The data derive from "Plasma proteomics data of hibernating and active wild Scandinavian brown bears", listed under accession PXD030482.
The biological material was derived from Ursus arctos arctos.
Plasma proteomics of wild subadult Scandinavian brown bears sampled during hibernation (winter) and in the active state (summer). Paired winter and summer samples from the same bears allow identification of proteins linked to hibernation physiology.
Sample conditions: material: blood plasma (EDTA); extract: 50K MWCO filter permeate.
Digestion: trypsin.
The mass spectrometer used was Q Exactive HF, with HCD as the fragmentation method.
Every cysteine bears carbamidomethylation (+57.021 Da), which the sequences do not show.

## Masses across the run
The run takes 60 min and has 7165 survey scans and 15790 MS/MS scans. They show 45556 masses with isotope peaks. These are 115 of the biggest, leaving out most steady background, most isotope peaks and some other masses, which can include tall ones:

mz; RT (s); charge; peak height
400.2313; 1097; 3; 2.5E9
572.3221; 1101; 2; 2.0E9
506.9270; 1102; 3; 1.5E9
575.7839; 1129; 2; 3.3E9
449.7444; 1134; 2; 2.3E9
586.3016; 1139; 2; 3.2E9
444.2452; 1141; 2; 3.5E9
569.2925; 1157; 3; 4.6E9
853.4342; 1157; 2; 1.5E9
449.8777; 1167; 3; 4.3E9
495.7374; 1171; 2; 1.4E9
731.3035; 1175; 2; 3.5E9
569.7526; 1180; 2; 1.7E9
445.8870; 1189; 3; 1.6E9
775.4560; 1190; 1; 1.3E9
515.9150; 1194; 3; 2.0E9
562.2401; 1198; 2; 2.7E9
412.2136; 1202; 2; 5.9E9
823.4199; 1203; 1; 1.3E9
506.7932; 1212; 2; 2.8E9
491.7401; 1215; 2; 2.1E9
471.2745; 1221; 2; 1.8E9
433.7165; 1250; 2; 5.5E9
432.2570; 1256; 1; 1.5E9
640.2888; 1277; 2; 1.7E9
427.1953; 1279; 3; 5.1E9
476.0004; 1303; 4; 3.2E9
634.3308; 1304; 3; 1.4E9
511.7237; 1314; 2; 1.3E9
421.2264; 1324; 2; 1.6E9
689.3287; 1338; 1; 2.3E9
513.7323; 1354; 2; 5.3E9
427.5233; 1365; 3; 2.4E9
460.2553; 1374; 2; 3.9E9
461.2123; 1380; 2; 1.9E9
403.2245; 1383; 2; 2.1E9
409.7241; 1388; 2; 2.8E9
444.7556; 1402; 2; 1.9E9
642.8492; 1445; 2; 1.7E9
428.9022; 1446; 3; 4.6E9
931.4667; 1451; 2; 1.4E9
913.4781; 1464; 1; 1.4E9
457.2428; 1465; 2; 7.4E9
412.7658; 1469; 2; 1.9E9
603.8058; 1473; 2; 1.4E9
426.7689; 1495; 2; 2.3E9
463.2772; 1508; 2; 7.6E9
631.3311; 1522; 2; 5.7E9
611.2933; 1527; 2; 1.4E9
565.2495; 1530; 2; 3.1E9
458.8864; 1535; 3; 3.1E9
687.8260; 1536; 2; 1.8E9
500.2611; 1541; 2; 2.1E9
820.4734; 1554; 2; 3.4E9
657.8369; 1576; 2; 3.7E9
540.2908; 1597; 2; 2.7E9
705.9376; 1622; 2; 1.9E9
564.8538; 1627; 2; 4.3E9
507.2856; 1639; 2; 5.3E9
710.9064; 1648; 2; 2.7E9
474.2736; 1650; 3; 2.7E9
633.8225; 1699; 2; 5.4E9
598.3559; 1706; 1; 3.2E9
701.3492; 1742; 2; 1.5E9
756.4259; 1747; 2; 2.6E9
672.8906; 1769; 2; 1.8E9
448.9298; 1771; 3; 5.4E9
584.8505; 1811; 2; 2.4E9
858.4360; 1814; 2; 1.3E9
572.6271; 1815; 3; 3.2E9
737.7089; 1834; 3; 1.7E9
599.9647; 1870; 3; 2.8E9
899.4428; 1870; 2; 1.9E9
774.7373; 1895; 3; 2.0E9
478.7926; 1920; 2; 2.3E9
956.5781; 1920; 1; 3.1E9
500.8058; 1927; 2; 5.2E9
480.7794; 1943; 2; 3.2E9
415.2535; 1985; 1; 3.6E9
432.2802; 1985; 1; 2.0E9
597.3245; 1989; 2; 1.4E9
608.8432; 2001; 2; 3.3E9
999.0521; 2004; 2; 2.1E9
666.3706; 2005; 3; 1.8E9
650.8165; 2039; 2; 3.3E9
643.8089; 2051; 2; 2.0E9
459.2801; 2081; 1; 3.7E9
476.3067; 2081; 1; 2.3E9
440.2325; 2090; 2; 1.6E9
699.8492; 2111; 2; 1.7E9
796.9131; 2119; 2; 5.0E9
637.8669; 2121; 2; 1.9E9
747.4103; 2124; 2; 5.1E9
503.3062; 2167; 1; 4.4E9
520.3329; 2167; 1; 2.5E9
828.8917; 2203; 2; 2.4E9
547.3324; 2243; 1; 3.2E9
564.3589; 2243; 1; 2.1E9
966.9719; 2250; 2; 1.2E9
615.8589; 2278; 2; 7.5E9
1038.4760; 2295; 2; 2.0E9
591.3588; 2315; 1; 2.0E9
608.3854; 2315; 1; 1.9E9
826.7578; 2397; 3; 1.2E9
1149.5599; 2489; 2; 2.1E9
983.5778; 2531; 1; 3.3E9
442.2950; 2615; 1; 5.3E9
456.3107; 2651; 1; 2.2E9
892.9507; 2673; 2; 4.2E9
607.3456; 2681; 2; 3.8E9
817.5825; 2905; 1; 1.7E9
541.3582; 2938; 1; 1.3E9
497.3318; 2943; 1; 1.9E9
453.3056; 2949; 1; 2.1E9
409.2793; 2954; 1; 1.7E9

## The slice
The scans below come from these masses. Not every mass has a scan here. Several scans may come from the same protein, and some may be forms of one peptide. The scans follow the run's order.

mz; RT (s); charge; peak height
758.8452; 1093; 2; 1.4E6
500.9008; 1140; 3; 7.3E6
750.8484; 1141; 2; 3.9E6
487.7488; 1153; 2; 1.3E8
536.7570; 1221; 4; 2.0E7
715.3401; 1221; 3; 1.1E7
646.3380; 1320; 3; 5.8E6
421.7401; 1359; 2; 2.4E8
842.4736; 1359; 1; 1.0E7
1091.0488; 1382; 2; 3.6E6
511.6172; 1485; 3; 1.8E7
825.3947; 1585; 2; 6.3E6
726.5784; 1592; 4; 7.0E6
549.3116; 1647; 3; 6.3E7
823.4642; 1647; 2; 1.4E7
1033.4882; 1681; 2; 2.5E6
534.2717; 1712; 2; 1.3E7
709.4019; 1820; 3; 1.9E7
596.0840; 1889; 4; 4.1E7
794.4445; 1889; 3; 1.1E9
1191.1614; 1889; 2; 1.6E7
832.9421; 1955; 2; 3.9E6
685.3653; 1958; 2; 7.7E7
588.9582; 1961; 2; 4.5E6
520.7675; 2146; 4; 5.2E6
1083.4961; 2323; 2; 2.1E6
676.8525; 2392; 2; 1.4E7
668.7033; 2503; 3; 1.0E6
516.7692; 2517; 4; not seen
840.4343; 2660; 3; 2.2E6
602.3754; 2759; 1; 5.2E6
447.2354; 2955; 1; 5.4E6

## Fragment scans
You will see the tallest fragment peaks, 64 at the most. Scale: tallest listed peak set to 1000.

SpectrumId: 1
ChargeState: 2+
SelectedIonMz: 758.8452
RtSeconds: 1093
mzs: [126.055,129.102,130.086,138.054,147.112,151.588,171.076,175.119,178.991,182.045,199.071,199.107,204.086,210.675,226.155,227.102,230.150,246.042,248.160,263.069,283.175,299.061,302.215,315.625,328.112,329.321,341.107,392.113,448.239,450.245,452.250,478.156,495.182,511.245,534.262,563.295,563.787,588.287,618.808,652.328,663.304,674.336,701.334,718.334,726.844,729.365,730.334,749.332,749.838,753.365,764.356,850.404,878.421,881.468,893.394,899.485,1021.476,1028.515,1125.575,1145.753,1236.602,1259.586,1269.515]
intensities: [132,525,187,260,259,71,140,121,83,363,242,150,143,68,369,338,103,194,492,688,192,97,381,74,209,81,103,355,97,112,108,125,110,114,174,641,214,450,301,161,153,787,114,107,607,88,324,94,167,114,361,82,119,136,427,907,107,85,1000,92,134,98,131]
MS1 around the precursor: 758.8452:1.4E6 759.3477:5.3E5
Candidate: DM(ox)EPEPKPEAETK
How sure: high
From: Apolipoprotein E (APOE, A0A384BKM2, Ursus maritimus)
Peak labels: 147.112 y1, 248.160 y2, 448.239 y4, 674.336 y6, 899.485 y8, 450.245 y8++, 1028.515 y9, 1125.575 y10, 563.295 y10++, 701.334 y12++, 263.069 b2, 392.113 b3, 1269.515 b11, 129.102 y1-H2O, 130.086 y1-NH3, 230.150 y2-H2O, 881.468 y8-H2O, 1236.602 y11-H2O, 618.808 y11-H2O++, 199.071 b2-CH4SO, 328.112 b3-CH4SO, 726.844 precursor-CH4SO++, 749.838 precursor-H2O++, 199.107 EP-CO internal, 226.155 PK internal, 227.102 EP internal, 452.250 PEPK internal, 652.328 PKPEAE internal

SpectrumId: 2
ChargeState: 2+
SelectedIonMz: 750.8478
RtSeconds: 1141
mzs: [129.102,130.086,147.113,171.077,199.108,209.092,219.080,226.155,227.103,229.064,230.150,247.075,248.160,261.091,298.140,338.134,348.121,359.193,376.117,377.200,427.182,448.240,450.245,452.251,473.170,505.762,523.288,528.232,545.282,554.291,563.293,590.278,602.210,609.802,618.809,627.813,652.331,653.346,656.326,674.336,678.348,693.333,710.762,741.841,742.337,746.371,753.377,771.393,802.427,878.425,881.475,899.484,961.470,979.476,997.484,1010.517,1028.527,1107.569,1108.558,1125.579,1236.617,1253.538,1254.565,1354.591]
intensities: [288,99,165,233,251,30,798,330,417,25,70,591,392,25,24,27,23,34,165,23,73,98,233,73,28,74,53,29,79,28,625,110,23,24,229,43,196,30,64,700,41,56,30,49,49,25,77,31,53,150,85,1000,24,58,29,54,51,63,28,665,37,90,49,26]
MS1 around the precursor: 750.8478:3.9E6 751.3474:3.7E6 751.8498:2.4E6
Relative to scan 1, the neutral mass is about 15.99 Da lighter. Shared peaks include that scan's y2, y4, y6, y8, y8++, y9, y10 and y10++. Moved by the same mass, divided by the ion's charge: scan 1's b2 to 247.075, b3 to 376.117, b11 to 1253.538, y12++ to 693.333.
Candidate: DMEPEPKPEAETK
How sure: high
From: Apolipoprotein E (APOE, A0A384BKM2, Ursus maritimus)
Peak labels: 147.113 y1, 248.160 y2, 377.200 y3, 448.240 y4, 674.336 y6, 802.427 y7, 899.484 y8, 450.245 y8++, 1028.527 y9, 1125.579 y10, 563.293 y10++, 627.813 y11++, 693.333 y12++, 247.075 b2, 376.117 b3, 473.170 b4, 602.210 b5, 1253.538 b11, 1354.591 b12, 129.102 y1-H2O, 130.086 y1-NH3, 230.150 y2-H2O, 359.193 y3-H2O, 656.326 y6-H2O, 881.475 y8-H2O, 1010.517 y9-H2O, 505.762 y9-H2O++, 1107.569 y10-H2O, 1108.558 y10-NH3, 554.291 y10-H2O++, 1236.617 y11-H2O, 618.809 y11-H2O++, 229.064 b2-H2O, 219.080 a2, 348.121 a3, 741.841 precursor-H2O++, 742.337 precursor-NH3++, 199.108 EP-CO internal, 209.092 EP-H2O internal, 226.155 PK internal, 227.103 EP internal, 261.091 ME internal, 298.140 PEA internal, 427.182 PEAE internal, 452.251 PEPK internal, 523.288 PKPEA internal, 528.232 PEAET internal, 652.331 PKPEAE internal, 678.348 PEPKPE internal

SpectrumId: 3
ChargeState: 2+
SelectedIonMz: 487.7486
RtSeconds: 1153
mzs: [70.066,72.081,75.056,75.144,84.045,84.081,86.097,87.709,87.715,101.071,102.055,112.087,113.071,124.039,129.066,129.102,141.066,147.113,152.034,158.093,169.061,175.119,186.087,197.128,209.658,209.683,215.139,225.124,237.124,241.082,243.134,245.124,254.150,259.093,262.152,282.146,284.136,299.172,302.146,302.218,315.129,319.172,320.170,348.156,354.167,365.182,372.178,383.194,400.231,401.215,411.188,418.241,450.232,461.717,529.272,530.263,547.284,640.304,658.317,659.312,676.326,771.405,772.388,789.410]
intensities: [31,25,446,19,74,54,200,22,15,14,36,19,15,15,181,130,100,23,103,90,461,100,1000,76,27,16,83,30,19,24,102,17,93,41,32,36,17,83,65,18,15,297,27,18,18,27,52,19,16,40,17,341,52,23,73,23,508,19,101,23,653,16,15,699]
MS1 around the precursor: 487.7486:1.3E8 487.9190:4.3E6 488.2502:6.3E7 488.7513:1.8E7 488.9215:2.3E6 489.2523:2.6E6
Candidate: GQLEEVGSR
How sure: high
From: Apolipoprotein E (APOE, A0A384BKM2, Ursus maritimus)
Peak labels: 175.119 y1, 262.152 y2, 319.172 y3, 418.241 y4, 547.284 y5, 676.326 y6, 789.410 y7, 186.087 b2, 299.172 b3, 245.124 y2-NH3, 302.146 y3-NH3, 400.231 y4-H2O, 401.215 y4-NH3, 529.272 y5-H2O, 658.317 y6-H2O, 771.405 y7-H2O, 772.388 y7-NH3, 450.232 y8-H2O++, 169.061 b2-NH3, 282.146 b3-NH3, 411.188 b4-NH3, 158.093 a2, 215.139 LE-CO internal, 225.124 LE-H2O internal, 241.082 EE-H2O internal, 243.134 LE internal, 259.093 EE internal, 354.167 LEE-H2O internal, 372.178 LEE internal, 72.081 Imm-V, 84.045 Imm-E-H2O, 86.097 Imm-L/I, 101.071 Imm-Q, 102.055 Imm-E, 112.087 Imm-R-NH3

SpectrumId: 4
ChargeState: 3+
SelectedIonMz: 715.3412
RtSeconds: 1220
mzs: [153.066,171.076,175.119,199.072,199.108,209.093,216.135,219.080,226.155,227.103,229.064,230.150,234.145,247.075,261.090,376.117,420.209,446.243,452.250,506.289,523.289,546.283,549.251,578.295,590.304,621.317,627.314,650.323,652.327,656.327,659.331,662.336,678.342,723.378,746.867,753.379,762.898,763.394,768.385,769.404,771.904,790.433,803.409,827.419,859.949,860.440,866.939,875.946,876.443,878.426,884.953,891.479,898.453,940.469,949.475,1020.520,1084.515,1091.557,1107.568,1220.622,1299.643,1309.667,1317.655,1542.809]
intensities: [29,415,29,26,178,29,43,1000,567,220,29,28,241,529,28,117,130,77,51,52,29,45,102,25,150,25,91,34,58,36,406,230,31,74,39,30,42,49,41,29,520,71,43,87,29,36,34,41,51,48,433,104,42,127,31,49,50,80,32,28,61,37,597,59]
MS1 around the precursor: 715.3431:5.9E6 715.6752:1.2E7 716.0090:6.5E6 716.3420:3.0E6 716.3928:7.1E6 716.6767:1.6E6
Compared with scan 2, the neutral mass is about 643.32 Da heavier. Shared peaks include scan 2's b2 and b3. Moved by the same mass: that scan's y1 to 790.433 (y7 here), y2 to 891.479 (y8 here), y3 to 1020.520 (y9 here), y4 to 1091.557 (y10 here), y6 to 1317.655 (y12 here).
Candidate: DMEPEPKPEAETKLEGESK
How sure: high
From: Apolipoprotein E (APOE, A0A384BKM2, Ursus maritimus)
Peak labels: 234.145 y2, 420.209 y4, 549.251 y5, 662.336 y6, 790.433 y7, 891.479 y8, 446.243 y8++, 1020.520 y9, 1091.557 y10, 546.283 y10++, 1317.655 y12, 659.331 y12++, 723.378 y13++, 1542.809 y14, 771.904 y14++, 884.953 y16++, 590.304 y16+++, 949.475 y17++, 247.075 b2, 376.117 b3, 216.135 y2-H2O, 1299.643 y12-H2O, 650.323 y12-H2O++, 762.898 y14-H2O++, 763.394 y14-NH3++, 827.419 y15-H2O++, 875.946 y16-H2O++, 876.443 y16-NH3++, 940.469 y17-H2O++, 229.064 b2-H2O, 219.080 a2, 199.108 EP-CO internal, 209.093 EP-H2O internal, 226.155 PK internal, 227.103 EP internal, 230.150 TK internal, 261.090 ME internal, 452.250 PEPK internal, 523.289 PKPEA internal, 652.327 PKPEAE internal, 656.327 PEAETK internal, 678.342 PEPKPE internal

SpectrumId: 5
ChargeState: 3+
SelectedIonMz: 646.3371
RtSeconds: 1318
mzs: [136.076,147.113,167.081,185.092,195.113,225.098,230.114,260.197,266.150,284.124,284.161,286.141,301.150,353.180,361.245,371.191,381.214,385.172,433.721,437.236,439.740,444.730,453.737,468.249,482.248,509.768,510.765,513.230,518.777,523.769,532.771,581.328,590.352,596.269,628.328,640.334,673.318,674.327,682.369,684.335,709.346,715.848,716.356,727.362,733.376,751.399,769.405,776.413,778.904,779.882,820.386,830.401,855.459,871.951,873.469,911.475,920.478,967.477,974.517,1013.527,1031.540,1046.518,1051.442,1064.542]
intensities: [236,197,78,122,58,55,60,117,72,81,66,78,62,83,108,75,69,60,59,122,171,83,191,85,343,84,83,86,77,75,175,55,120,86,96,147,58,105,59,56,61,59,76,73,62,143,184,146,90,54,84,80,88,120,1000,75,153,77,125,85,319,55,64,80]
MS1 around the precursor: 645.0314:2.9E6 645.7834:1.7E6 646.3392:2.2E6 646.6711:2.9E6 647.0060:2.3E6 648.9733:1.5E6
Candidate: PPSVSITSHGTPGETQTLK
How sure: high
From: Alpha-2-glycoprotein 1, zinc-binding (AZGP1, A0A452QYK8, Ursus americanus)
Peak labels: 147.113 y1, 260.197 y2, 361.245 y3, 590.352 y5, 776.413 y7, 873.469 y8, 437.236 y8++, 974.517 y9, 1031.540 y10, 778.904 y15++, 871.951 y17++, 920.478 y18++, 195.113 b2, 381.214 b4, 468.249 b5, 581.328 b6, 682.369 b7, 769.405 b8, 453.737 b9++, 482.248 b10++, 1064.542 b11, 532.771 b11++, 674.327 b14++, 855.459 y8-H2O, 1013.527 y10-H2O, 911.475 y18-H2O++, 751.399 b8-H2O, 444.730 b9-H2O++, 1046.518 b11-H2O, 523.769 b11-H2O++, 715.848 b15-H2O++, 779.882 b16-H2O++, 830.401 b17-H2O++, 640.334 precursor-H2O+++, 167.081 PS-H2O internal, 185.092 PS internal, 225.098 SH internal, 230.114 TQ internal, 266.150 PSV-H2O internal, 284.124 PGE internal, 284.161 PSV internal, 371.191 PSVS internal, 385.172 TPGE internal, 513.230 PGETQ internal, 716.356 b15-H2O++ isotope

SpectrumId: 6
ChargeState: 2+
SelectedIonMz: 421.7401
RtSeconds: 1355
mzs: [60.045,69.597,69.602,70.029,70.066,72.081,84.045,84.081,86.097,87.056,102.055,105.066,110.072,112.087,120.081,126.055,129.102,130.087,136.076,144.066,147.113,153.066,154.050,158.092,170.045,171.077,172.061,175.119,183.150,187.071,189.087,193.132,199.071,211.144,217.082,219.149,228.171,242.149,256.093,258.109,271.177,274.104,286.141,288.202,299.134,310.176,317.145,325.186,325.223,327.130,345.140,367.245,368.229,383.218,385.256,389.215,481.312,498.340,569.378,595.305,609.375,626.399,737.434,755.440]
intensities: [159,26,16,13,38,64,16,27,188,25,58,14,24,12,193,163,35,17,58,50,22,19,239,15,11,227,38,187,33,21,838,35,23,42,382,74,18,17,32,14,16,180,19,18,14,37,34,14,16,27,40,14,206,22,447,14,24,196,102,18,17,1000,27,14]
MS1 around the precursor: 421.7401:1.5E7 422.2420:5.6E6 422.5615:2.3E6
Candidate: SEGALPLR
How sure: high
From: Apolipoprotein E (APOE, A0A384BKM2, Ursus maritimus)
Peak labels: 175.119 y1, 288.202 y2, 385.256 y3, 498.340 y4, 569.378 y5, 626.399 y6, 755.440 y7, 217.082 b2, 274.104 b3, 345.140 b4, 158.092 y1-NH3, 271.177 y2-NH3, 367.245 y3-H2O, 368.229 y3-NH3, 481.312 y4-NH3, 609.375 y6-NH3, 737.434 y7-H2O, 199.071 b2-H2O, 256.093 b3-H2O, 327.130 b4-H2O, 60.045 a1, 189.087 a2, 317.145 a4, 183.150 LP-CO internal, 187.071 EG internal, 211.144 LP internal, 242.149 GAL internal, 258.109 EGA internal, 70.066 Imm-P, 84.045 Imm-E-H2O, 86.097 Imm-L/I, 102.055 Imm-E, 112.087 Imm-R-NH3

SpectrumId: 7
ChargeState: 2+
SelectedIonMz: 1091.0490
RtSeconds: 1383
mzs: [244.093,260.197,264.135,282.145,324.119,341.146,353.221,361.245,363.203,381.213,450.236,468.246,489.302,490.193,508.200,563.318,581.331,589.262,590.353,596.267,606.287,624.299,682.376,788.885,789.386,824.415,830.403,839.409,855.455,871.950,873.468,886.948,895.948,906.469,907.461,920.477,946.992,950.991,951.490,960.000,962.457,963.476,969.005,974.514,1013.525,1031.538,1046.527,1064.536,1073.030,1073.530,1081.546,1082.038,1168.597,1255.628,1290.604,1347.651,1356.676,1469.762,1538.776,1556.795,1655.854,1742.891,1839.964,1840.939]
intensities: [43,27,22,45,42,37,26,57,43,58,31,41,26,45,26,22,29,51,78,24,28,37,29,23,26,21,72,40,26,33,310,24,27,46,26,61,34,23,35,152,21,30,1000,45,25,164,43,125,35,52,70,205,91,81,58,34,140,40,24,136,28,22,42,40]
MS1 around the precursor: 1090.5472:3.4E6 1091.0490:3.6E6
Candidate: QDPPSVSITSHGTPGETQTLK as its M+1 isotope
How sure: high
From: Alpha-2-glycoprotein 1, zinc-binding (AZGP1, A0A452QYK8, Ursus americanus)
Peak labels: 260.197 y2, 361.245 y3, 489.302 y4, 590.353 y5, 873.468 y8, 974.514 y9, 1031.538 y10, 1168.597 y11, 1255.628 y12, 1356.676 y13, 1469.762 y14, 1556.795 y15, 1655.854 y16, 1742.891 y17, 871.950 y17++, 920.477 y18++, 969.005 y19++, 244.093 b2, 341.146 b3, 624.299 b6, 824.415 b8, 855.455 y8-H2O, 1013.525 y10-H2O, 1538.776 y15-H2O, 960.000 y19-H2O++, 324.119 b3-NH3, 508.200 b5-NH3, 606.287 b6-H2O, 907.461 b9-H2O, 1290.604 b13-NH3, 1081.546 precursor-H2O++, 1082.038 precursor-NH3++, 264.135 PPS-H2O internal, 282.145 PPS internal, 381.213 PPSV internal, 468.246 PPSVS internal, 581.331 PPSVSI internal

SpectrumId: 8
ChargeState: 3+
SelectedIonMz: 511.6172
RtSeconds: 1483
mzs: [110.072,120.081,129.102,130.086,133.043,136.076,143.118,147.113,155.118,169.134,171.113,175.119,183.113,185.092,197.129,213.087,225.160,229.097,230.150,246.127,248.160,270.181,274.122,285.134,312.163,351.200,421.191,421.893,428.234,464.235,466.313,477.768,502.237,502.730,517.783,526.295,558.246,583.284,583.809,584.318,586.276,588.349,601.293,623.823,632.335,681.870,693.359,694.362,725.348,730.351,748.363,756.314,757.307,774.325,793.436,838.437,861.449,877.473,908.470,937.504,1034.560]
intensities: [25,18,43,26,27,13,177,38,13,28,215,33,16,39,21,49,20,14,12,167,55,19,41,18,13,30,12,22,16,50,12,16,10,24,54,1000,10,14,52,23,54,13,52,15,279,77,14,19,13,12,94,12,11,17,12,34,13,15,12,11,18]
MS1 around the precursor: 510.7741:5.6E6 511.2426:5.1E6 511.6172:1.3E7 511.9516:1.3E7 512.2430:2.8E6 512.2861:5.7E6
Candidate: AVVPDPVLRPCPGR
How sure: high
From: Alpha-2-HS-glycoprotein (AHSG, A0A384D8Z2, Ursus maritimus)
Peak labels: 175.119 y1, 586.276 y5, 428.234 y7++, 477.768 y8++, 526.295 y9++, 583.809 y10++, 632.335 y11++, 421.893 y11+++, 681.870 y12++, 171.113 b2, 270.181 b3, 725.348 y6-NH3, 838.437 y7-NH3, 937.504 y8-NH3, 1034.560 y9-NH3, 517.783 y9-NH3++, 623.823 y11-NH3++, 143.118 a2, 169.134 VP-CO internal, 185.092 PD-CO internal, 197.129 VP internal, 213.087 PD internal, 466.313 PVLR internal, 133.043 Imm-C(cam)

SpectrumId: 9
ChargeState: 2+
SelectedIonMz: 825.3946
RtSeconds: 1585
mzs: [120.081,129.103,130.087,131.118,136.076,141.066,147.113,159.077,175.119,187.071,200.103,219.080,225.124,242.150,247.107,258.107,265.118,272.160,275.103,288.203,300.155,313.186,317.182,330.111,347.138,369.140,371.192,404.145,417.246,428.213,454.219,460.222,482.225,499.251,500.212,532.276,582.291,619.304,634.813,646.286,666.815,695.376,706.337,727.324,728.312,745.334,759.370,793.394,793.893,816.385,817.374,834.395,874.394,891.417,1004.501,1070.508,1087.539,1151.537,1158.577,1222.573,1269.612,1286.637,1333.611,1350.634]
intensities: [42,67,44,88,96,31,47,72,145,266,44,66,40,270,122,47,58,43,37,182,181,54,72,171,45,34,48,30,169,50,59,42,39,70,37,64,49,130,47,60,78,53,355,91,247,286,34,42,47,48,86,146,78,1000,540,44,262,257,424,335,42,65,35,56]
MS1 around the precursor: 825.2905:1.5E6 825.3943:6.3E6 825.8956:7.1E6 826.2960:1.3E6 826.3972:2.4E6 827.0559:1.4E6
Candidate: GELQAM(ox)LGQSSDELR
How sure: high
From: Apolipoprotein E (APOE, A0A384BKM2, Ursus maritimus)
Peak labels: 175.119 y1, 288.203 y2, 417.246 y3, 532.276 y4, 619.304 y5, 706.337 y6, 834.395 y7, 891.417 y8, 1004.501 y9, 1151.537 y10, 1222.573 y11, 1350.634 y12, 187.071 b2, 300.155 b3, 428.213 b4, 499.251 b5, 646.286 b6, 759.370 b7, 816.385 b8, 817.374 y7-NH3, 874.394 y8-NH3, 1087.539 y10-CH4SO, 1158.577 y11-CH4SO, 1286.637 y12-CH4SO, 1333.611 y12-NH3, 666.815 y12-H2O++, 482.225 b5-NH3, 582.291 b6-CH4SO, 695.376 b7-CH4SO, 159.077 a2, 272.160 a3, 793.394 precursor-CH4SO++, 200.103 QA internal, 219.080 AM(ox) internal, 242.150 LQ internal, 313.186 LQA internal, 347.138 QAM(ox) internal, 371.192 ELQ internal, 460.222 LQAM(ox) internal, 793.893 precursor-CH4SO++ isotope

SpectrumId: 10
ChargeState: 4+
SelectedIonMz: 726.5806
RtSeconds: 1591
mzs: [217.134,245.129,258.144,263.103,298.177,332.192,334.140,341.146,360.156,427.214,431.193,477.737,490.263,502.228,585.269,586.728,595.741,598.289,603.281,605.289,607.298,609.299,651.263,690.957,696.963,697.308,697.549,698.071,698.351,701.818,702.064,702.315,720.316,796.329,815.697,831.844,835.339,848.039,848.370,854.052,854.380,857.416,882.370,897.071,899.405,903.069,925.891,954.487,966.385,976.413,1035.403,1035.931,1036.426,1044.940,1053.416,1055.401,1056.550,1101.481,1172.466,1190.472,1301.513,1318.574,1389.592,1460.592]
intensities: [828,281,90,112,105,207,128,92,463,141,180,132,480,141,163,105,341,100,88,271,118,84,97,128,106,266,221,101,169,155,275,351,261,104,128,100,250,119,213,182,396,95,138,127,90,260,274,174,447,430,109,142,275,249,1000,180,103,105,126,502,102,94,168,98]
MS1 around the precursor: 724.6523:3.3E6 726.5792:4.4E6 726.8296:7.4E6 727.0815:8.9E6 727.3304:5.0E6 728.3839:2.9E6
Candidate: VPFDAATLHTSTAMAAQHSMDDDGTGQK
How sure: high
From: Gelsolin (GSN, A0A452QF67, Ursus americanus)
Peak labels: 332.192 y3, 490.263 y5, 605.289 y6, 720.316 y7, 835.339 y8, 966.385 y9, 1053.416 y10, 1190.472 y11, 595.741 y11++, 796.329 y15++, 831.844 y16++, 882.370 y17++, 925.891 y18++, 976.413 y19++, 1044.940 y20++, 696.963 y20+++, 1101.481 y21++, 815.697 y24+++, 903.069 y26+++, 857.416 b17++, 258.144 y2-NH3, 1035.403 y10-H2O, 1172.466 y11-H2O, 1301.513 y12-NH3, 1035.931 y20-H2O++, 1036.426 y20-NH3++, 217.134 PF-CO internal, 245.129 PF internal, 263.103 FD internal, 334.140 FDA internal, 360.156 PFD internal, 431.193 PFDA internal, 502.228 PFDAA internal, 603.281 PFDAAT internal

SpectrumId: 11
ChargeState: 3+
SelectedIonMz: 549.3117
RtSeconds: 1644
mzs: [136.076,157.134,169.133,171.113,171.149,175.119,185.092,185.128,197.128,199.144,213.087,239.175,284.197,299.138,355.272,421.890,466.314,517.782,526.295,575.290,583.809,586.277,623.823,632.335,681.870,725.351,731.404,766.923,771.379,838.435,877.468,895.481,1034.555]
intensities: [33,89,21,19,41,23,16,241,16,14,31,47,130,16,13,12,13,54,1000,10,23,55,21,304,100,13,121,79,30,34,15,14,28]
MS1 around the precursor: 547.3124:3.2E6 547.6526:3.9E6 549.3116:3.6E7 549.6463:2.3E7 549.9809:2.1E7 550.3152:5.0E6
Relative to scan 8, this peptide measures about 113.08 Da heavier. Recurring here: scan 8's y1, y5, y9++, y10++, y11++ and y12++. Shifted by that mass: scan 8's b2 to 284.197 (b3 here).
Candidate: IAVVPDPVLRPCPGR
How sure: high
From: Alpha-2-HS-glycoprotein (AHSG, A0A384D8Z2, Ursus maritimus)
Peak labels: 175.119 y1, 586.277 y5, 526.295 y9++, 583.809 y10++, 632.335 y11++, 681.870 y12++, 731.404 y13++, 766.923 y14++, 185.128 b2, 284.197 b3, 725.351 y6-NH3, 838.435 y7-NH3, 1034.555 y9-NH3, 517.782 y9-NH3++, 575.290 y10-NH3++, 623.823 y11-NH3++, 157.134 a2, 169.133 VP-CO internal, 171.113 AV internal, 171.149 VV-CO internal, 185.092 PD-CO internal, 197.128 VP internal, 199.144 VV internal, 213.087 PD internal, 466.314 PVLR internal

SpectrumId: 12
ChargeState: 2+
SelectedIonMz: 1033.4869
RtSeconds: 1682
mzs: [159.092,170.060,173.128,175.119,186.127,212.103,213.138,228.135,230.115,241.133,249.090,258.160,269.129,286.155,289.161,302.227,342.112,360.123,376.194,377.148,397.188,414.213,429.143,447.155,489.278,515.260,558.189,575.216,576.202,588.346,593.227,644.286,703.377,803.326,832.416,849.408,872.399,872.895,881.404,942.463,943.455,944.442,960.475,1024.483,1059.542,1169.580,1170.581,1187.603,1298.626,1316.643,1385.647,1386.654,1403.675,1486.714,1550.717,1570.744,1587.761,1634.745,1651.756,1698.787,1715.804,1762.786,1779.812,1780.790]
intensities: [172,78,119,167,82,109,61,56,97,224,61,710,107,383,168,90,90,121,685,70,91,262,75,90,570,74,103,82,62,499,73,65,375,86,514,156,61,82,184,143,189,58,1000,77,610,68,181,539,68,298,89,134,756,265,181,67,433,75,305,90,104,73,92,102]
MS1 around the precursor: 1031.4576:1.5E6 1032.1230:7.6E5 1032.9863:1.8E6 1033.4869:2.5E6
Candidate: WVQTM(ox)SEQVQEDVLSNR as its M+1 isotope
How sure: high
From: Apolipoprotein E (APOE, A0A384BKM2, Ursus maritimus)
Peak labels: 175.119 y1, 289.161 y2, 376.194 y3, 489.278 y4, 588.346 y5, 703.377 y6, 832.416 y7, 960.475 y8, 1059.542 y9, 1187.603 y10, 1316.643 y11, 1403.675 y12, 1550.717 y13, 1651.756 y14, 1779.812 y15, 286.155 b2, 414.213 b3, 515.260 b4, 942.463 y8-H2O, 943.455 y8-NH3, 1169.580 y10-H2O, 1170.581 y10-NH3, 1298.626 y11-H2O, 1386.654 y12-NH3, 1486.714 y13-CH4SO, 1587.761 y14-CH4SO, 1634.745 y14-NH3, 1762.786 y15-NH3, 881.404 y15-H2O++, 397.188 b3-NH3, 644.286 b5-H2O, 258.160 a2, 212.103 QT-H2O internal, 228.135 VQ internal, 230.115 QT internal, 249.090 TM(ox) internal, 377.148 QTM(ox) internal, 159.092 Imm-W

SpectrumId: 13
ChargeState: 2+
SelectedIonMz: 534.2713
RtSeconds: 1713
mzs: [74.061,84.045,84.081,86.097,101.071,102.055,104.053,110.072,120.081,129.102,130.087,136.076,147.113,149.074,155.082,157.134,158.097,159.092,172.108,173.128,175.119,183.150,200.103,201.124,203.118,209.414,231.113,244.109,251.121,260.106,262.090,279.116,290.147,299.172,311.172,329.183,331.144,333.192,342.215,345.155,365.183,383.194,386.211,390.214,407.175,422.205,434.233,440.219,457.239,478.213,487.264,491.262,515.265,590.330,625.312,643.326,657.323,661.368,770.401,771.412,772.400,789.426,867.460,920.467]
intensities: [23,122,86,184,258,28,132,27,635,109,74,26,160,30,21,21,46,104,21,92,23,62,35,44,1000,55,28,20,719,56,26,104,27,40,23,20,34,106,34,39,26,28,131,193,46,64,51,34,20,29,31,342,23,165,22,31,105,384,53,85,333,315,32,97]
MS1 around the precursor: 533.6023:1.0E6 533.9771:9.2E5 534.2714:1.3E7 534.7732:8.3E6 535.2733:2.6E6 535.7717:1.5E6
Candidate: FMQAVTGWK
How sure: high
From: Angiotensinogen (AGT, A0A384BZZ9, Ursus maritimus)
Peak labels: 147.113 y1, 333.192 y2, 390.214 y3, 491.262 y4, 590.330 y5, 661.368 y6, 789.426 y7, 920.467 y8, 279.116 b2, 407.175 b3, 478.213 b4, 129.102 y1-H2O, 130.087 y1-NH3, 771.412 y7-H2O, 772.400 y7-NH3, 386.211 y7-H2O++, 251.121 a2, 172.108 QA-CO internal, 173.128 VT-CO internal, 200.103 QA internal, 201.124 VT internal, 244.109 GW internal, 260.106 MQ internal, 299.172 QAV internal, 329.183 AVTG internal, 331.144 MQA internal, 345.155 TGW internal, 74.061 Imm-T, 84.045 Imm-Q-NH3, 84.081 Imm-K-NH3, 101.071 Imm-Q, 104.053 Imm-M, 120.081 Imm-F, 159.092 Imm-W

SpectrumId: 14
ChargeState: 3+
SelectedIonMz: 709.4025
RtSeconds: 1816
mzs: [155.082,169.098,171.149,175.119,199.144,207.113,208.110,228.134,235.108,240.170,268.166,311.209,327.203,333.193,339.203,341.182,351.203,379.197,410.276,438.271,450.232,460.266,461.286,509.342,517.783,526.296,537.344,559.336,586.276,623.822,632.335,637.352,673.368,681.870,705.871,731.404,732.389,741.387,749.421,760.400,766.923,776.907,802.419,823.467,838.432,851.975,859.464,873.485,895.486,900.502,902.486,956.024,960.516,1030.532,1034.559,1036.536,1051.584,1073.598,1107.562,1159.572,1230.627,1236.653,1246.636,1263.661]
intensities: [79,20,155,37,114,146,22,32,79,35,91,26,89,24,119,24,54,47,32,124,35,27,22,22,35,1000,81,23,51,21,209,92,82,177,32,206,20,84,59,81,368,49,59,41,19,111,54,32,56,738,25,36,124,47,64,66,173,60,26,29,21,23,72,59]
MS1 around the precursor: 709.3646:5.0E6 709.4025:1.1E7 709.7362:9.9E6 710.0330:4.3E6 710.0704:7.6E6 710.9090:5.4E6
Against scan 11, the neutral mass is about 480.27 Da heavier. The peaks in common include scan 11's y1, y5, y9++, y11++, y12++, y13++ and y14++.
Candidate: VVQPGIAVVPDPVLRPCPGR
How sure: high
From: Alpha-2-HS-glycoprotein (AHSG, A0A384D8Z2, Ursus maritimus)
Peak labels: 175.119 y1, 586.276 y5, 1051.584 y9, 526.296 y9++, 1263.661 y11, 632.335 y11++, 681.870 y12++, 731.404 y13++, 766.923 y14++, 823.467 y15++, 851.975 y16++, 900.502 y17++, 199.144 b2, 327.203 b3, 838.432 y7-NH3, 1034.559 y9-NH3, 517.783 y9-NH3++, 1246.636 y11-NH3, 623.822 y11-NH3++, 956.024 y18-NH3++, 171.149 a2, 155.082 PG internal, 228.134 VQ internal, 268.166 PGI internal, 339.203 PGIA internal, 438.271 PGIAV internal, 537.344 PGIAVV internal

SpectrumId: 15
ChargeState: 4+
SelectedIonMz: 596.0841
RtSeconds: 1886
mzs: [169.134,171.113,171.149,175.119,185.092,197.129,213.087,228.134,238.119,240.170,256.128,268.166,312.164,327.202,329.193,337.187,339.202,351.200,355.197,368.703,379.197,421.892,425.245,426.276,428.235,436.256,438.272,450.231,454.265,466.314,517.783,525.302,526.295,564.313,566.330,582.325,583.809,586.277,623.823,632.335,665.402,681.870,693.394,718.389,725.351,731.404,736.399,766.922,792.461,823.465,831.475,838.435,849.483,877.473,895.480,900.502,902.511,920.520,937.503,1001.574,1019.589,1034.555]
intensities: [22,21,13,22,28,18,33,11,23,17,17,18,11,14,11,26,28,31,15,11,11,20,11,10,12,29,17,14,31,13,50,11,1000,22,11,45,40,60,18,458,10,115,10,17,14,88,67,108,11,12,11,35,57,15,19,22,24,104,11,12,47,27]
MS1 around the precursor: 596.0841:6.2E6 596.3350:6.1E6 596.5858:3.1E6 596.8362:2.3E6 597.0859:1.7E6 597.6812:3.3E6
Compared with scan 14, the neutral mass is about 255.12 Da heavier. Shared peaks include scan 14's y5, y9++, y11++, y12++, y13++, y14++, y15++ and y17++. Moved by the same mass: scan 14's b2 to 454.265 (b5 here), b3 to 582.325 (b6 here).
Candidate: GPTVVQPGIAVVPDPVLRPCPGR
How sure: high
From: Alpha-2-HS-glycoprotein (AHSG, A0A384D8Z2, Ursus maritimus)
Peak labels: 175.119 y1, 329.193 y3, 586.277 y5, 428.235 y7++, 526.295 y9++, 351.200 y9+++, 583.809 y10++, 632.335 y11++, 421.892 y11+++, 681.870 y12++, 731.404 y13++, 766.922 y14++, 823.465 y15++, 900.502 y17++, 256.128 b3, 355.197 b4, 454.265 b5, 582.325 b6, 736.399 b8, 849.483 b9, 920.520 b10, 1019.589 b11, 312.164 y3-NH3, 725.351 y6-NH3, 838.435 y7-NH3, 937.503 y8-NH3, 1034.555 y9-NH3, 517.783 y9-NH3++, 623.823 y11-NH3++, 238.119 b3-H2O, 337.187 b4-H2O, 436.256 b5-H2O, 564.313 b6-H2O, 718.389 b8-H2O, 831.475 b9-H2O, 902.511 b10-H2O, 1001.574 b11-H2O, 228.134 a3, 327.202 a4, 169.134 VP-CO internal, 171.113 GI internal, 185.092 PD-CO internal, 197.129 VP internal, 213.087 PD internal, 268.166 PGI internal, 339.202 PGIA internal, 438.272 PGIAV internal, 466.314 PVLR internal, 525.302 PTVVQ internal

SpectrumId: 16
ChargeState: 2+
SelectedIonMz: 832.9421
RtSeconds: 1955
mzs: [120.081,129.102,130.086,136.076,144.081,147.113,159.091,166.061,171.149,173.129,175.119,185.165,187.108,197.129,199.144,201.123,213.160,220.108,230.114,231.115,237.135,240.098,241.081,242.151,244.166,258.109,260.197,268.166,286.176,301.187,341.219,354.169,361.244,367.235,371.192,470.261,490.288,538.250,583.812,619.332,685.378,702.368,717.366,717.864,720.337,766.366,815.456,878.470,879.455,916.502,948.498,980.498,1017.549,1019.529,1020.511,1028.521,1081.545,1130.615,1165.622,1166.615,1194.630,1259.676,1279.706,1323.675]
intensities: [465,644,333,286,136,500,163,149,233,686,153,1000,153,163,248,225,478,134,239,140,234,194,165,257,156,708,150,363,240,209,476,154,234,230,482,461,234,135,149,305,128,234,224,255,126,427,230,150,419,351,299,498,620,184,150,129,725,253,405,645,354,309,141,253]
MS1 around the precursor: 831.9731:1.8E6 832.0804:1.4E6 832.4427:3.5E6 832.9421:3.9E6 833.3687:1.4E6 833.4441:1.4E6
Candidate: VIQELTTLM(ox)EETLK as its M+1 isotope
How sure: fairly high
From: Apolipoprotein E (APOE, A0A384BKM2, Ursus maritimus)
Peak labels: 147.113 y1, 260.197 y2, 361.244 y3, 490.288 y4, 619.332 y5, 766.366 y6, 879.455 y7, 980.498 y8, 1081.545 y9, 1194.630 y10, 1323.675 y11, 213.160 b2, 341.219 b3, 470.261 b4, 129.102 y1-H2O, 130.086 y1-NH3, 702.368 y6-CH4SO, 815.456 y7-CH4SO, 916.502 y8-CH4SO, 1017.549 y9-CH4SO, 1259.676 y11-CH4SO, 717.366 y12-H2O++, 185.165 a2, 371.192 IQE internal, 717.864 y12-H2O++ isotope

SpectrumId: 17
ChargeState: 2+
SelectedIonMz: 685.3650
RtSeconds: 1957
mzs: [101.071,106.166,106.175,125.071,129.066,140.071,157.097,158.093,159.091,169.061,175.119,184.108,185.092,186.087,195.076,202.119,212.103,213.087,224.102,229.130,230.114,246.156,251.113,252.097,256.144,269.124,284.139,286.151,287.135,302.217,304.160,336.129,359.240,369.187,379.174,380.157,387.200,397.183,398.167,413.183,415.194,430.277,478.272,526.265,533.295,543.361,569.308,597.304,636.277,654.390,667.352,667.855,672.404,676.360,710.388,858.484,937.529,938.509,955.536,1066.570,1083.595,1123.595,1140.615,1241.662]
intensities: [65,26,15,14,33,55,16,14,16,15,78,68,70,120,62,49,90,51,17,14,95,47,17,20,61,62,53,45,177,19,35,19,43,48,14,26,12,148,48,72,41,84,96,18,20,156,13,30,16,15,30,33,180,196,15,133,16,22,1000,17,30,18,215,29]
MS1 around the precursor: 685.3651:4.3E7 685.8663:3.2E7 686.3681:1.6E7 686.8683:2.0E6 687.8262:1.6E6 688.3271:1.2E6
Candidate: QTGQPWELALAR
How sure: high
From: Apolipoprotein E (APOE, A0A384BKM2, Ursus maritimus)
Peak labels: 175.119 y1, 246.156 y2, 359.240 y3, 430.277 y4, 543.361 y5, 672.404 y6, 858.484 y7, 955.536 y8, 478.272 y8++, 1083.595 y9, 1140.615 y10, 1241.662 y11, 230.114 b2, 287.135 b3, 415.194 b4, 158.093 y1-NH3, 229.130 y2-NH3, 654.390 y6-H2O, 937.529 y8-H2O, 938.509 y8-NH3, 1066.570 y9-NH3, 533.295 y9-H2O++, 1123.595 y10-NH3, 212.103 b2-H2O, 213.087 b2-NH3, 269.124 b3-H2O, 397.183 b4-H2O, 398.167 b4-NH3, 101.071 a1, 202.119 a2, 387.200 a4, 676.360 precursor-H2O++, 186.087 GQ internal, 256.144 PW-CO internal, 284.139 PW internal, 413.183 PWE internal, 526.265 PWEL internal, 597.304 PWELA internal, 710.388 PWELAL internal, 159.091 Imm-W

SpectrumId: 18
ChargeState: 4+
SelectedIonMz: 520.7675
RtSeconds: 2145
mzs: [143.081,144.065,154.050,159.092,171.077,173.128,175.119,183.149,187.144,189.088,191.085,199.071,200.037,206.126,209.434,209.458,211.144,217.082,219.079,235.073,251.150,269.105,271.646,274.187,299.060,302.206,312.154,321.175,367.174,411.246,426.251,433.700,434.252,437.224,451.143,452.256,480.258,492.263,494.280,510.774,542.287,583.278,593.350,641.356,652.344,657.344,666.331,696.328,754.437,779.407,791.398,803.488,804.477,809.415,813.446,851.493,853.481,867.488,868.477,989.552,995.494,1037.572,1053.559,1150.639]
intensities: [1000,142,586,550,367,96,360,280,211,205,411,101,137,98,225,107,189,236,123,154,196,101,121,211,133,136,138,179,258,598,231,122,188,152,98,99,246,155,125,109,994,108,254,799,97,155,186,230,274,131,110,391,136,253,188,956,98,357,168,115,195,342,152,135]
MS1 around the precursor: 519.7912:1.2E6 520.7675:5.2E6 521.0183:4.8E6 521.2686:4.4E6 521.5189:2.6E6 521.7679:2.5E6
Candidate: SM(ox)DTITQHLWPLVMHVR
How sure: high
From: Apolipoprotein E (APOE, A0A384BKM2, Ursus maritimus)
Peak labels: 175.119 y1, 274.187 y2, 411.246 y3, 206.126 y3++, 542.287 y4, 271.646 y4++, 641.356 y5, 321.175 y5++, 754.437 y6, 851.493 y7, 426.251 y7++, 1037.572 y8, 1150.639 y9, 235.073 b2, 451.143 b4, 510.774 y8-NH3++, 171.077 b2-CH4SO, 367.174 TQH internal, 480.258 ITQH internal, 159.092 Imm-W

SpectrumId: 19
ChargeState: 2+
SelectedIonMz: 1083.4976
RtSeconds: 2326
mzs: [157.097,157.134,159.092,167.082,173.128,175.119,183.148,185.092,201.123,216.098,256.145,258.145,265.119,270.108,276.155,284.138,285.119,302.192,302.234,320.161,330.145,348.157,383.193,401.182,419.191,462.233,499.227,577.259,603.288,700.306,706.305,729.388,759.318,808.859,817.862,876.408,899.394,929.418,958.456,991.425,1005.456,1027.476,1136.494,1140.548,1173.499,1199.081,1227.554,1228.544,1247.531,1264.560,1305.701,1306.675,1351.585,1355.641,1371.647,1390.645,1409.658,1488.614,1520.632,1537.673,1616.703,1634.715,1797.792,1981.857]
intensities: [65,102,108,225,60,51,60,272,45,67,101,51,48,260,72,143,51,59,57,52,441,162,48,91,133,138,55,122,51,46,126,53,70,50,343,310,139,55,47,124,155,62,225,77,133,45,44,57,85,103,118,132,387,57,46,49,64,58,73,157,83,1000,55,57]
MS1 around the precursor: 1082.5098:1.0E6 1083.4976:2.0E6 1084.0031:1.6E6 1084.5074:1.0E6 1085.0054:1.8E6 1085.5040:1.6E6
Candidate: AIPSYPWSQMEGIEDWEK
How sure: high
From: Alpha-2-glycoprotein 1, zinc-binding (AZGP1, A0A452QYK8, Ursus americanus)
Peak labels: 276.155 y2, 462.233 y3, 577.259 y4, 706.305 y5, 876.408 y7, 1005.456 y8, 1136.494 y9, 1264.560 y10, 1351.585 y11, 1537.673 y12, 1634.715 y13, 817.862 y13++, 1797.792 y14, 899.394 y14++, 1981.857 y16, 991.425 y16++, 258.145 y2-H2O, 1247.531 y10-NH3, 1520.632 y12-NH3, 1616.703 y13-H2O, 808.859 y13-H2O++, 157.134 a2, 157.097 PS-CO internal, 167.082 PS-H2O internal, 185.092 PS internal, 216.098 SQ internal, 256.145 PW-CO internal, 284.138 PW internal, 330.145 PSY-H2O internal, 348.157 PSY internal, 499.227 PWSQ internal, 759.318 PWSQME internal, 159.092 Imm-W

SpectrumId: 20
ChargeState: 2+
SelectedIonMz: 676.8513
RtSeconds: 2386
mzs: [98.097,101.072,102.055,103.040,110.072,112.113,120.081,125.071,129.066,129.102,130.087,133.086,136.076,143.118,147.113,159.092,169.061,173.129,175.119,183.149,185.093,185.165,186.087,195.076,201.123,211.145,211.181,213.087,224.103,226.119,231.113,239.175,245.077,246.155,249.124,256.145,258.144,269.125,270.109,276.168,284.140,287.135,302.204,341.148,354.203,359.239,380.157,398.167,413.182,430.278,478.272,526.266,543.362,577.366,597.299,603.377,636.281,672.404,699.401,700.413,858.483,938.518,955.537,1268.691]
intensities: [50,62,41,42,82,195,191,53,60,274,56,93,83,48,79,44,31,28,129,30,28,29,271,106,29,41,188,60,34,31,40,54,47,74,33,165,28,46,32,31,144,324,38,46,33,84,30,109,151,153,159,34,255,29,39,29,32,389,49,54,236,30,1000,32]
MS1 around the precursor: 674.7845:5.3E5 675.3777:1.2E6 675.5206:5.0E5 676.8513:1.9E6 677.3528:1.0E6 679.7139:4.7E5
Relative to scan 17, the neutral mass is about 17.03 Da lighter. Shared peaks include scan 17's y2, y3, y4, y5, y6, y7, y8 and y8++. Moved by the same mass: scan 17's b2 to 213.087, b3 to 270.109, b4 to 398.167.
Candidate: (pyro)-QTGQPWELALAR
How sure: high
From: Apolipoprotein E (APOE, A0A384BKM2, Ursus maritimus)
Peak labels: 175.119 y1, 246.155 y2, 359.239 y3, 430.278 y4, 543.362 y5, 672.404 y6, 858.483 y7, 955.537 y8, 478.272 y8++, 213.087 b2, 270.109 b3, 398.167 b4, 938.518 y8-NH3, 195.076 b2-H2O, 380.157 b4-H2O, 185.093 a2, 186.087 GQ internal, 226.119 QP internal, 256.145 PW-CO internal, 269.125 TGQ-H2O internal, 284.140 PW internal, 287.135 TGQ internal, 413.182 PWE internal, 526.266 PWEL internal, 101.072 Imm-Q, 102.055 Imm-E, 159.092 Imm-W

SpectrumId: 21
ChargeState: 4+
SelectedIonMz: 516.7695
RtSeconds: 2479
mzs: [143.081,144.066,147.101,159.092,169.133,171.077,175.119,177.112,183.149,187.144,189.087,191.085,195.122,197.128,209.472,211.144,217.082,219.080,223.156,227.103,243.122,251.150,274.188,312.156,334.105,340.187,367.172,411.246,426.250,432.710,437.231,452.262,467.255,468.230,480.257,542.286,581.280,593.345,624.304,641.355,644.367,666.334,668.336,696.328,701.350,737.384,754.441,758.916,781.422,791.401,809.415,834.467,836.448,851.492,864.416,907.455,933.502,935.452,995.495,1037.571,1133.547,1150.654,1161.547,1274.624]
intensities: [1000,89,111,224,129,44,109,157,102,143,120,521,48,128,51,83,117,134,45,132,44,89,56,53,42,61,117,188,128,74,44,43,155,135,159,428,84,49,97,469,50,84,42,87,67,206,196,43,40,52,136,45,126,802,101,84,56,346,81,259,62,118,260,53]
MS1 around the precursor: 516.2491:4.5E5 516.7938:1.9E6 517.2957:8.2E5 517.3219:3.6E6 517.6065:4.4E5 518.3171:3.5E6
Against scan 18, the neutral mass is about 15.99 Da lighter. Recurring here: that scan's y3, y4, y5, y6, y7, y7++, y8 and y9. Shifted by that mass: that scan's b2 to 219.080.
Candidate: SMDTITQHLWPLVMHVR
How sure: high
From: Apolipoprotein E (APOE, A0A384BKM2, Ursus maritimus)
Peak labels: 175.119 y1, 274.188 y2, 411.246 y3, 542.286 y4, 641.355 y5, 754.441 y6, 851.492 y7, 426.250 y7++, 1037.571 y8, 1150.654 y9, 644.367 y10++, 758.916 y12++, 219.080 b2, 334.105 b3, 834.467 y7-NH3, 191.085 a2, 183.149 PL-CO internal, 189.087 DT-CO internal, 211.144 PL internal, 217.082 DT internal, 223.156 HL-CO internal, 251.150 HL internal, 367.172 TQH internal, 437.231 HLW internal, 480.257 ITQH internal, 159.092 Imm-W

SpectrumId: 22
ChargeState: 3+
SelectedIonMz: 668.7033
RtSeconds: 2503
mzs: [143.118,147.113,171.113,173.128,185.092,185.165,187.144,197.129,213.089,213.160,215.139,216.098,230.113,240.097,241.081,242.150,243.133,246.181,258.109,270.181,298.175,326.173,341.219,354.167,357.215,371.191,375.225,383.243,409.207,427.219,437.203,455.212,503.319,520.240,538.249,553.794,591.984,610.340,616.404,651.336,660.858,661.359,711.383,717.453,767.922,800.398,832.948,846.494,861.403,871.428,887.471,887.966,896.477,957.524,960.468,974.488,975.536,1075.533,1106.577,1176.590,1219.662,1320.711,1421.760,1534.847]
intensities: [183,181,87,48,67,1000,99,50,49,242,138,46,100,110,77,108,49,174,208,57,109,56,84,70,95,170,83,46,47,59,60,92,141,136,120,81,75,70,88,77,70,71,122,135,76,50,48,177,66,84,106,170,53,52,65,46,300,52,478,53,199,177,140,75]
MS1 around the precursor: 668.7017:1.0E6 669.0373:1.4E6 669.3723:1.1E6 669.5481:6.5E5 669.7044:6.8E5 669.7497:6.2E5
Candidate: VIQELTTLMEETLKEVK
How sure: high
From: Apolipoprotein E (APOE, A0A384BKM2, Ursus maritimus)
Peak labels: 147.113 y1, 246.181 y2, 375.225 y3, 503.319 y4, 616.404 y5, 717.453 y6, 846.494 y7, 975.536 y8, 1106.577 y9, 553.794 y9++, 1219.662 y10, 610.340 y10++, 1320.711 y11, 660.858 y11++, 1421.760 y12, 711.383 y12++, 1534.847 y13, 767.922 y13++, 896.477 y15++, 213.160 b2, 341.219 b3, 357.215 y3-H2O, 957.524 y8-H2O, 887.471 y15-H2O++, 887.966 y15-NH3++, 185.165 a2, 187.144 LT-CO internal, 197.129 LT-H2O internal, 215.139 LT internal, 230.113 QE-CO internal, 240.097 QE-H2O internal, 242.150 IQ internal, 243.133 EL internal, 258.109 QE internal, 371.191 IQE internal, 661.359 y11++ isotope

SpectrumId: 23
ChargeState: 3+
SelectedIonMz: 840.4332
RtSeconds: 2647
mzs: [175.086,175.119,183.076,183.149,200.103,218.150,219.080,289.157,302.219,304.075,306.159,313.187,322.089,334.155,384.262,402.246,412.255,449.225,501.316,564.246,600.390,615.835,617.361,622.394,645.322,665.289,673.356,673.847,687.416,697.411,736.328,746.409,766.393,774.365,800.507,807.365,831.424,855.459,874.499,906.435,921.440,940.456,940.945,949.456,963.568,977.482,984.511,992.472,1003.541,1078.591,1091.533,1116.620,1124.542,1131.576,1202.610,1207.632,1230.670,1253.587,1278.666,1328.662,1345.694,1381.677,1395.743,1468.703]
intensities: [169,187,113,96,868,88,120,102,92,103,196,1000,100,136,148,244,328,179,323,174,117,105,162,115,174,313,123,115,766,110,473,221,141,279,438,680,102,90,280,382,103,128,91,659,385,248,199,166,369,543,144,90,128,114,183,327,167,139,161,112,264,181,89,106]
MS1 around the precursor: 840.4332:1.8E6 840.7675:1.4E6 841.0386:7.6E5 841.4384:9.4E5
Candidate: AQLVPLPPSTYVEFAVAATDCAAK
How sure: high
From: Alpha-2-HS-glycoprotein (AHSG, A0A384D8Z2, Ursus maritimus)
Peak labels: 218.150 y2, 449.225 y4, 564.246 y5, 665.289 y6, 736.328 y7, 807.365 y8, 906.435 y9, 977.482 y10, 1124.542 y11, 1253.587 y12, 949.456 y18++, 200.103 b2, 313.187 b3, 412.255 b4, 622.394 b6, 1395.743 b13, 940.456 y18-H2O++, 940.945 y18-NH3++, 183.076 b2-NH3, 384.262 a4, 645.322 PPSTYV internal

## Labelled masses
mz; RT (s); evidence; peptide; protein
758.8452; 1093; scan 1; DM(ox)EPEPKPEAETK; APOE
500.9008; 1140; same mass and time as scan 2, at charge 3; DMEPEPKPEAETK; APOE
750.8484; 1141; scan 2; DMEPEPKPEAETK; APOE
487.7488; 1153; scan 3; GQLEEVGSR; APOE
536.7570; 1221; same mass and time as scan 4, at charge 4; DMEPEPKPEAETKLEGESK; APOE
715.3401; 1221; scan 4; DMEPEPKPEAETKLEGESK; APOE
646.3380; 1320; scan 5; PPSVSITSHGTPGETQTLK; AZGP1
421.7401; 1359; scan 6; SEGALPLR; APOE
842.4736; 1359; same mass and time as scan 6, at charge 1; SEGALPLR; APOE
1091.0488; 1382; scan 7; QDPPSVSITSHGTPGETQTLK as its M+1 isotope; AZGP1
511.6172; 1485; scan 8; AVVPDPVLRPCPGR; AHSG
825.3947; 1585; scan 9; GELQAM(ox)LGQSSDELR; APOE
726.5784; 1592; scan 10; VPFDAATLHTSTAMAAQHSMDDDGTGQK; GSN
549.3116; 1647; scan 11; IAVVPDPVLRPCPGR; AHSG
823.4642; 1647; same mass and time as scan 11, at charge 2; IAVVPDPVLRPCPGR; AHSG
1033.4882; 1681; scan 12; WVQTM(ox)SEQVQEDVLSNR as its M+1 isotope; APOE
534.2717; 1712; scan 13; FMQAVTGWK; AGT
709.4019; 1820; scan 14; VVQPGIAVVPDPVLRPCPGR; AHSG
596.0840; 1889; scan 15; GPTVVQPGIAVVPDPVLRPCPGR; AHSG
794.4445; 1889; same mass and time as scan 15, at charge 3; GPTVVQPGIAVVPDPVLRPCPGR; AHSG
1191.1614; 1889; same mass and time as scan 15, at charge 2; GPTVVQPGIAVVPDPVLRPCPGR; AHSG
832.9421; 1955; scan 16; VIQELTTLM(ox)EETLK as its M+1 isotope; APOE
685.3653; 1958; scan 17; QTGQPWELALAR; APOE
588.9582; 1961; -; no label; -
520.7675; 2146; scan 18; SM(ox)DTITQHLWPLVMHVR; APOE
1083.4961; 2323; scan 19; AIPSYPWSQMEGIEDWEK; AZGP1
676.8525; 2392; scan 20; (pyro)-QTGQPWELALAR; APOE
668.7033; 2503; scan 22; VIQELTTLMEETLKEVK; APOE
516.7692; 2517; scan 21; SMDTITQHLWPLVMHVR; APOE
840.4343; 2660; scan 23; AQLVPLPPSTYVEFAVAATDCAAK; AHSG
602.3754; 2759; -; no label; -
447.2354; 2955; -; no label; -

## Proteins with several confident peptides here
- Scans 1, 2, 3, 4, 6, 9, 12, 16, 17, 18, 20, 21 and 22: 10 peptides of Apolipoprotein E (APOE, A0A384BKM2, Ursus maritimus). These scans cover residues 19-37, 45-56, 63-96, 144-158, 197-213, 221-228 and 240-248 of its 323 residues.
- Scans 5, 7 and 19: 3 peptides of Alpha-2-glycoprotein 1, zinc-binding (AZGP1, A0A452QYK8, Ursus americanus). These scans cover residues 68-85 and 204-224 of its 311 residues.
- Scans 8, 11, 14, 15 and 23: 5 peptides of Alpha-2-HS-glycoprotein (AHSG, A0A384D8Z2, Ursus maritimus). These scans cover residues 188-211 and 336-358 of its 364 residues.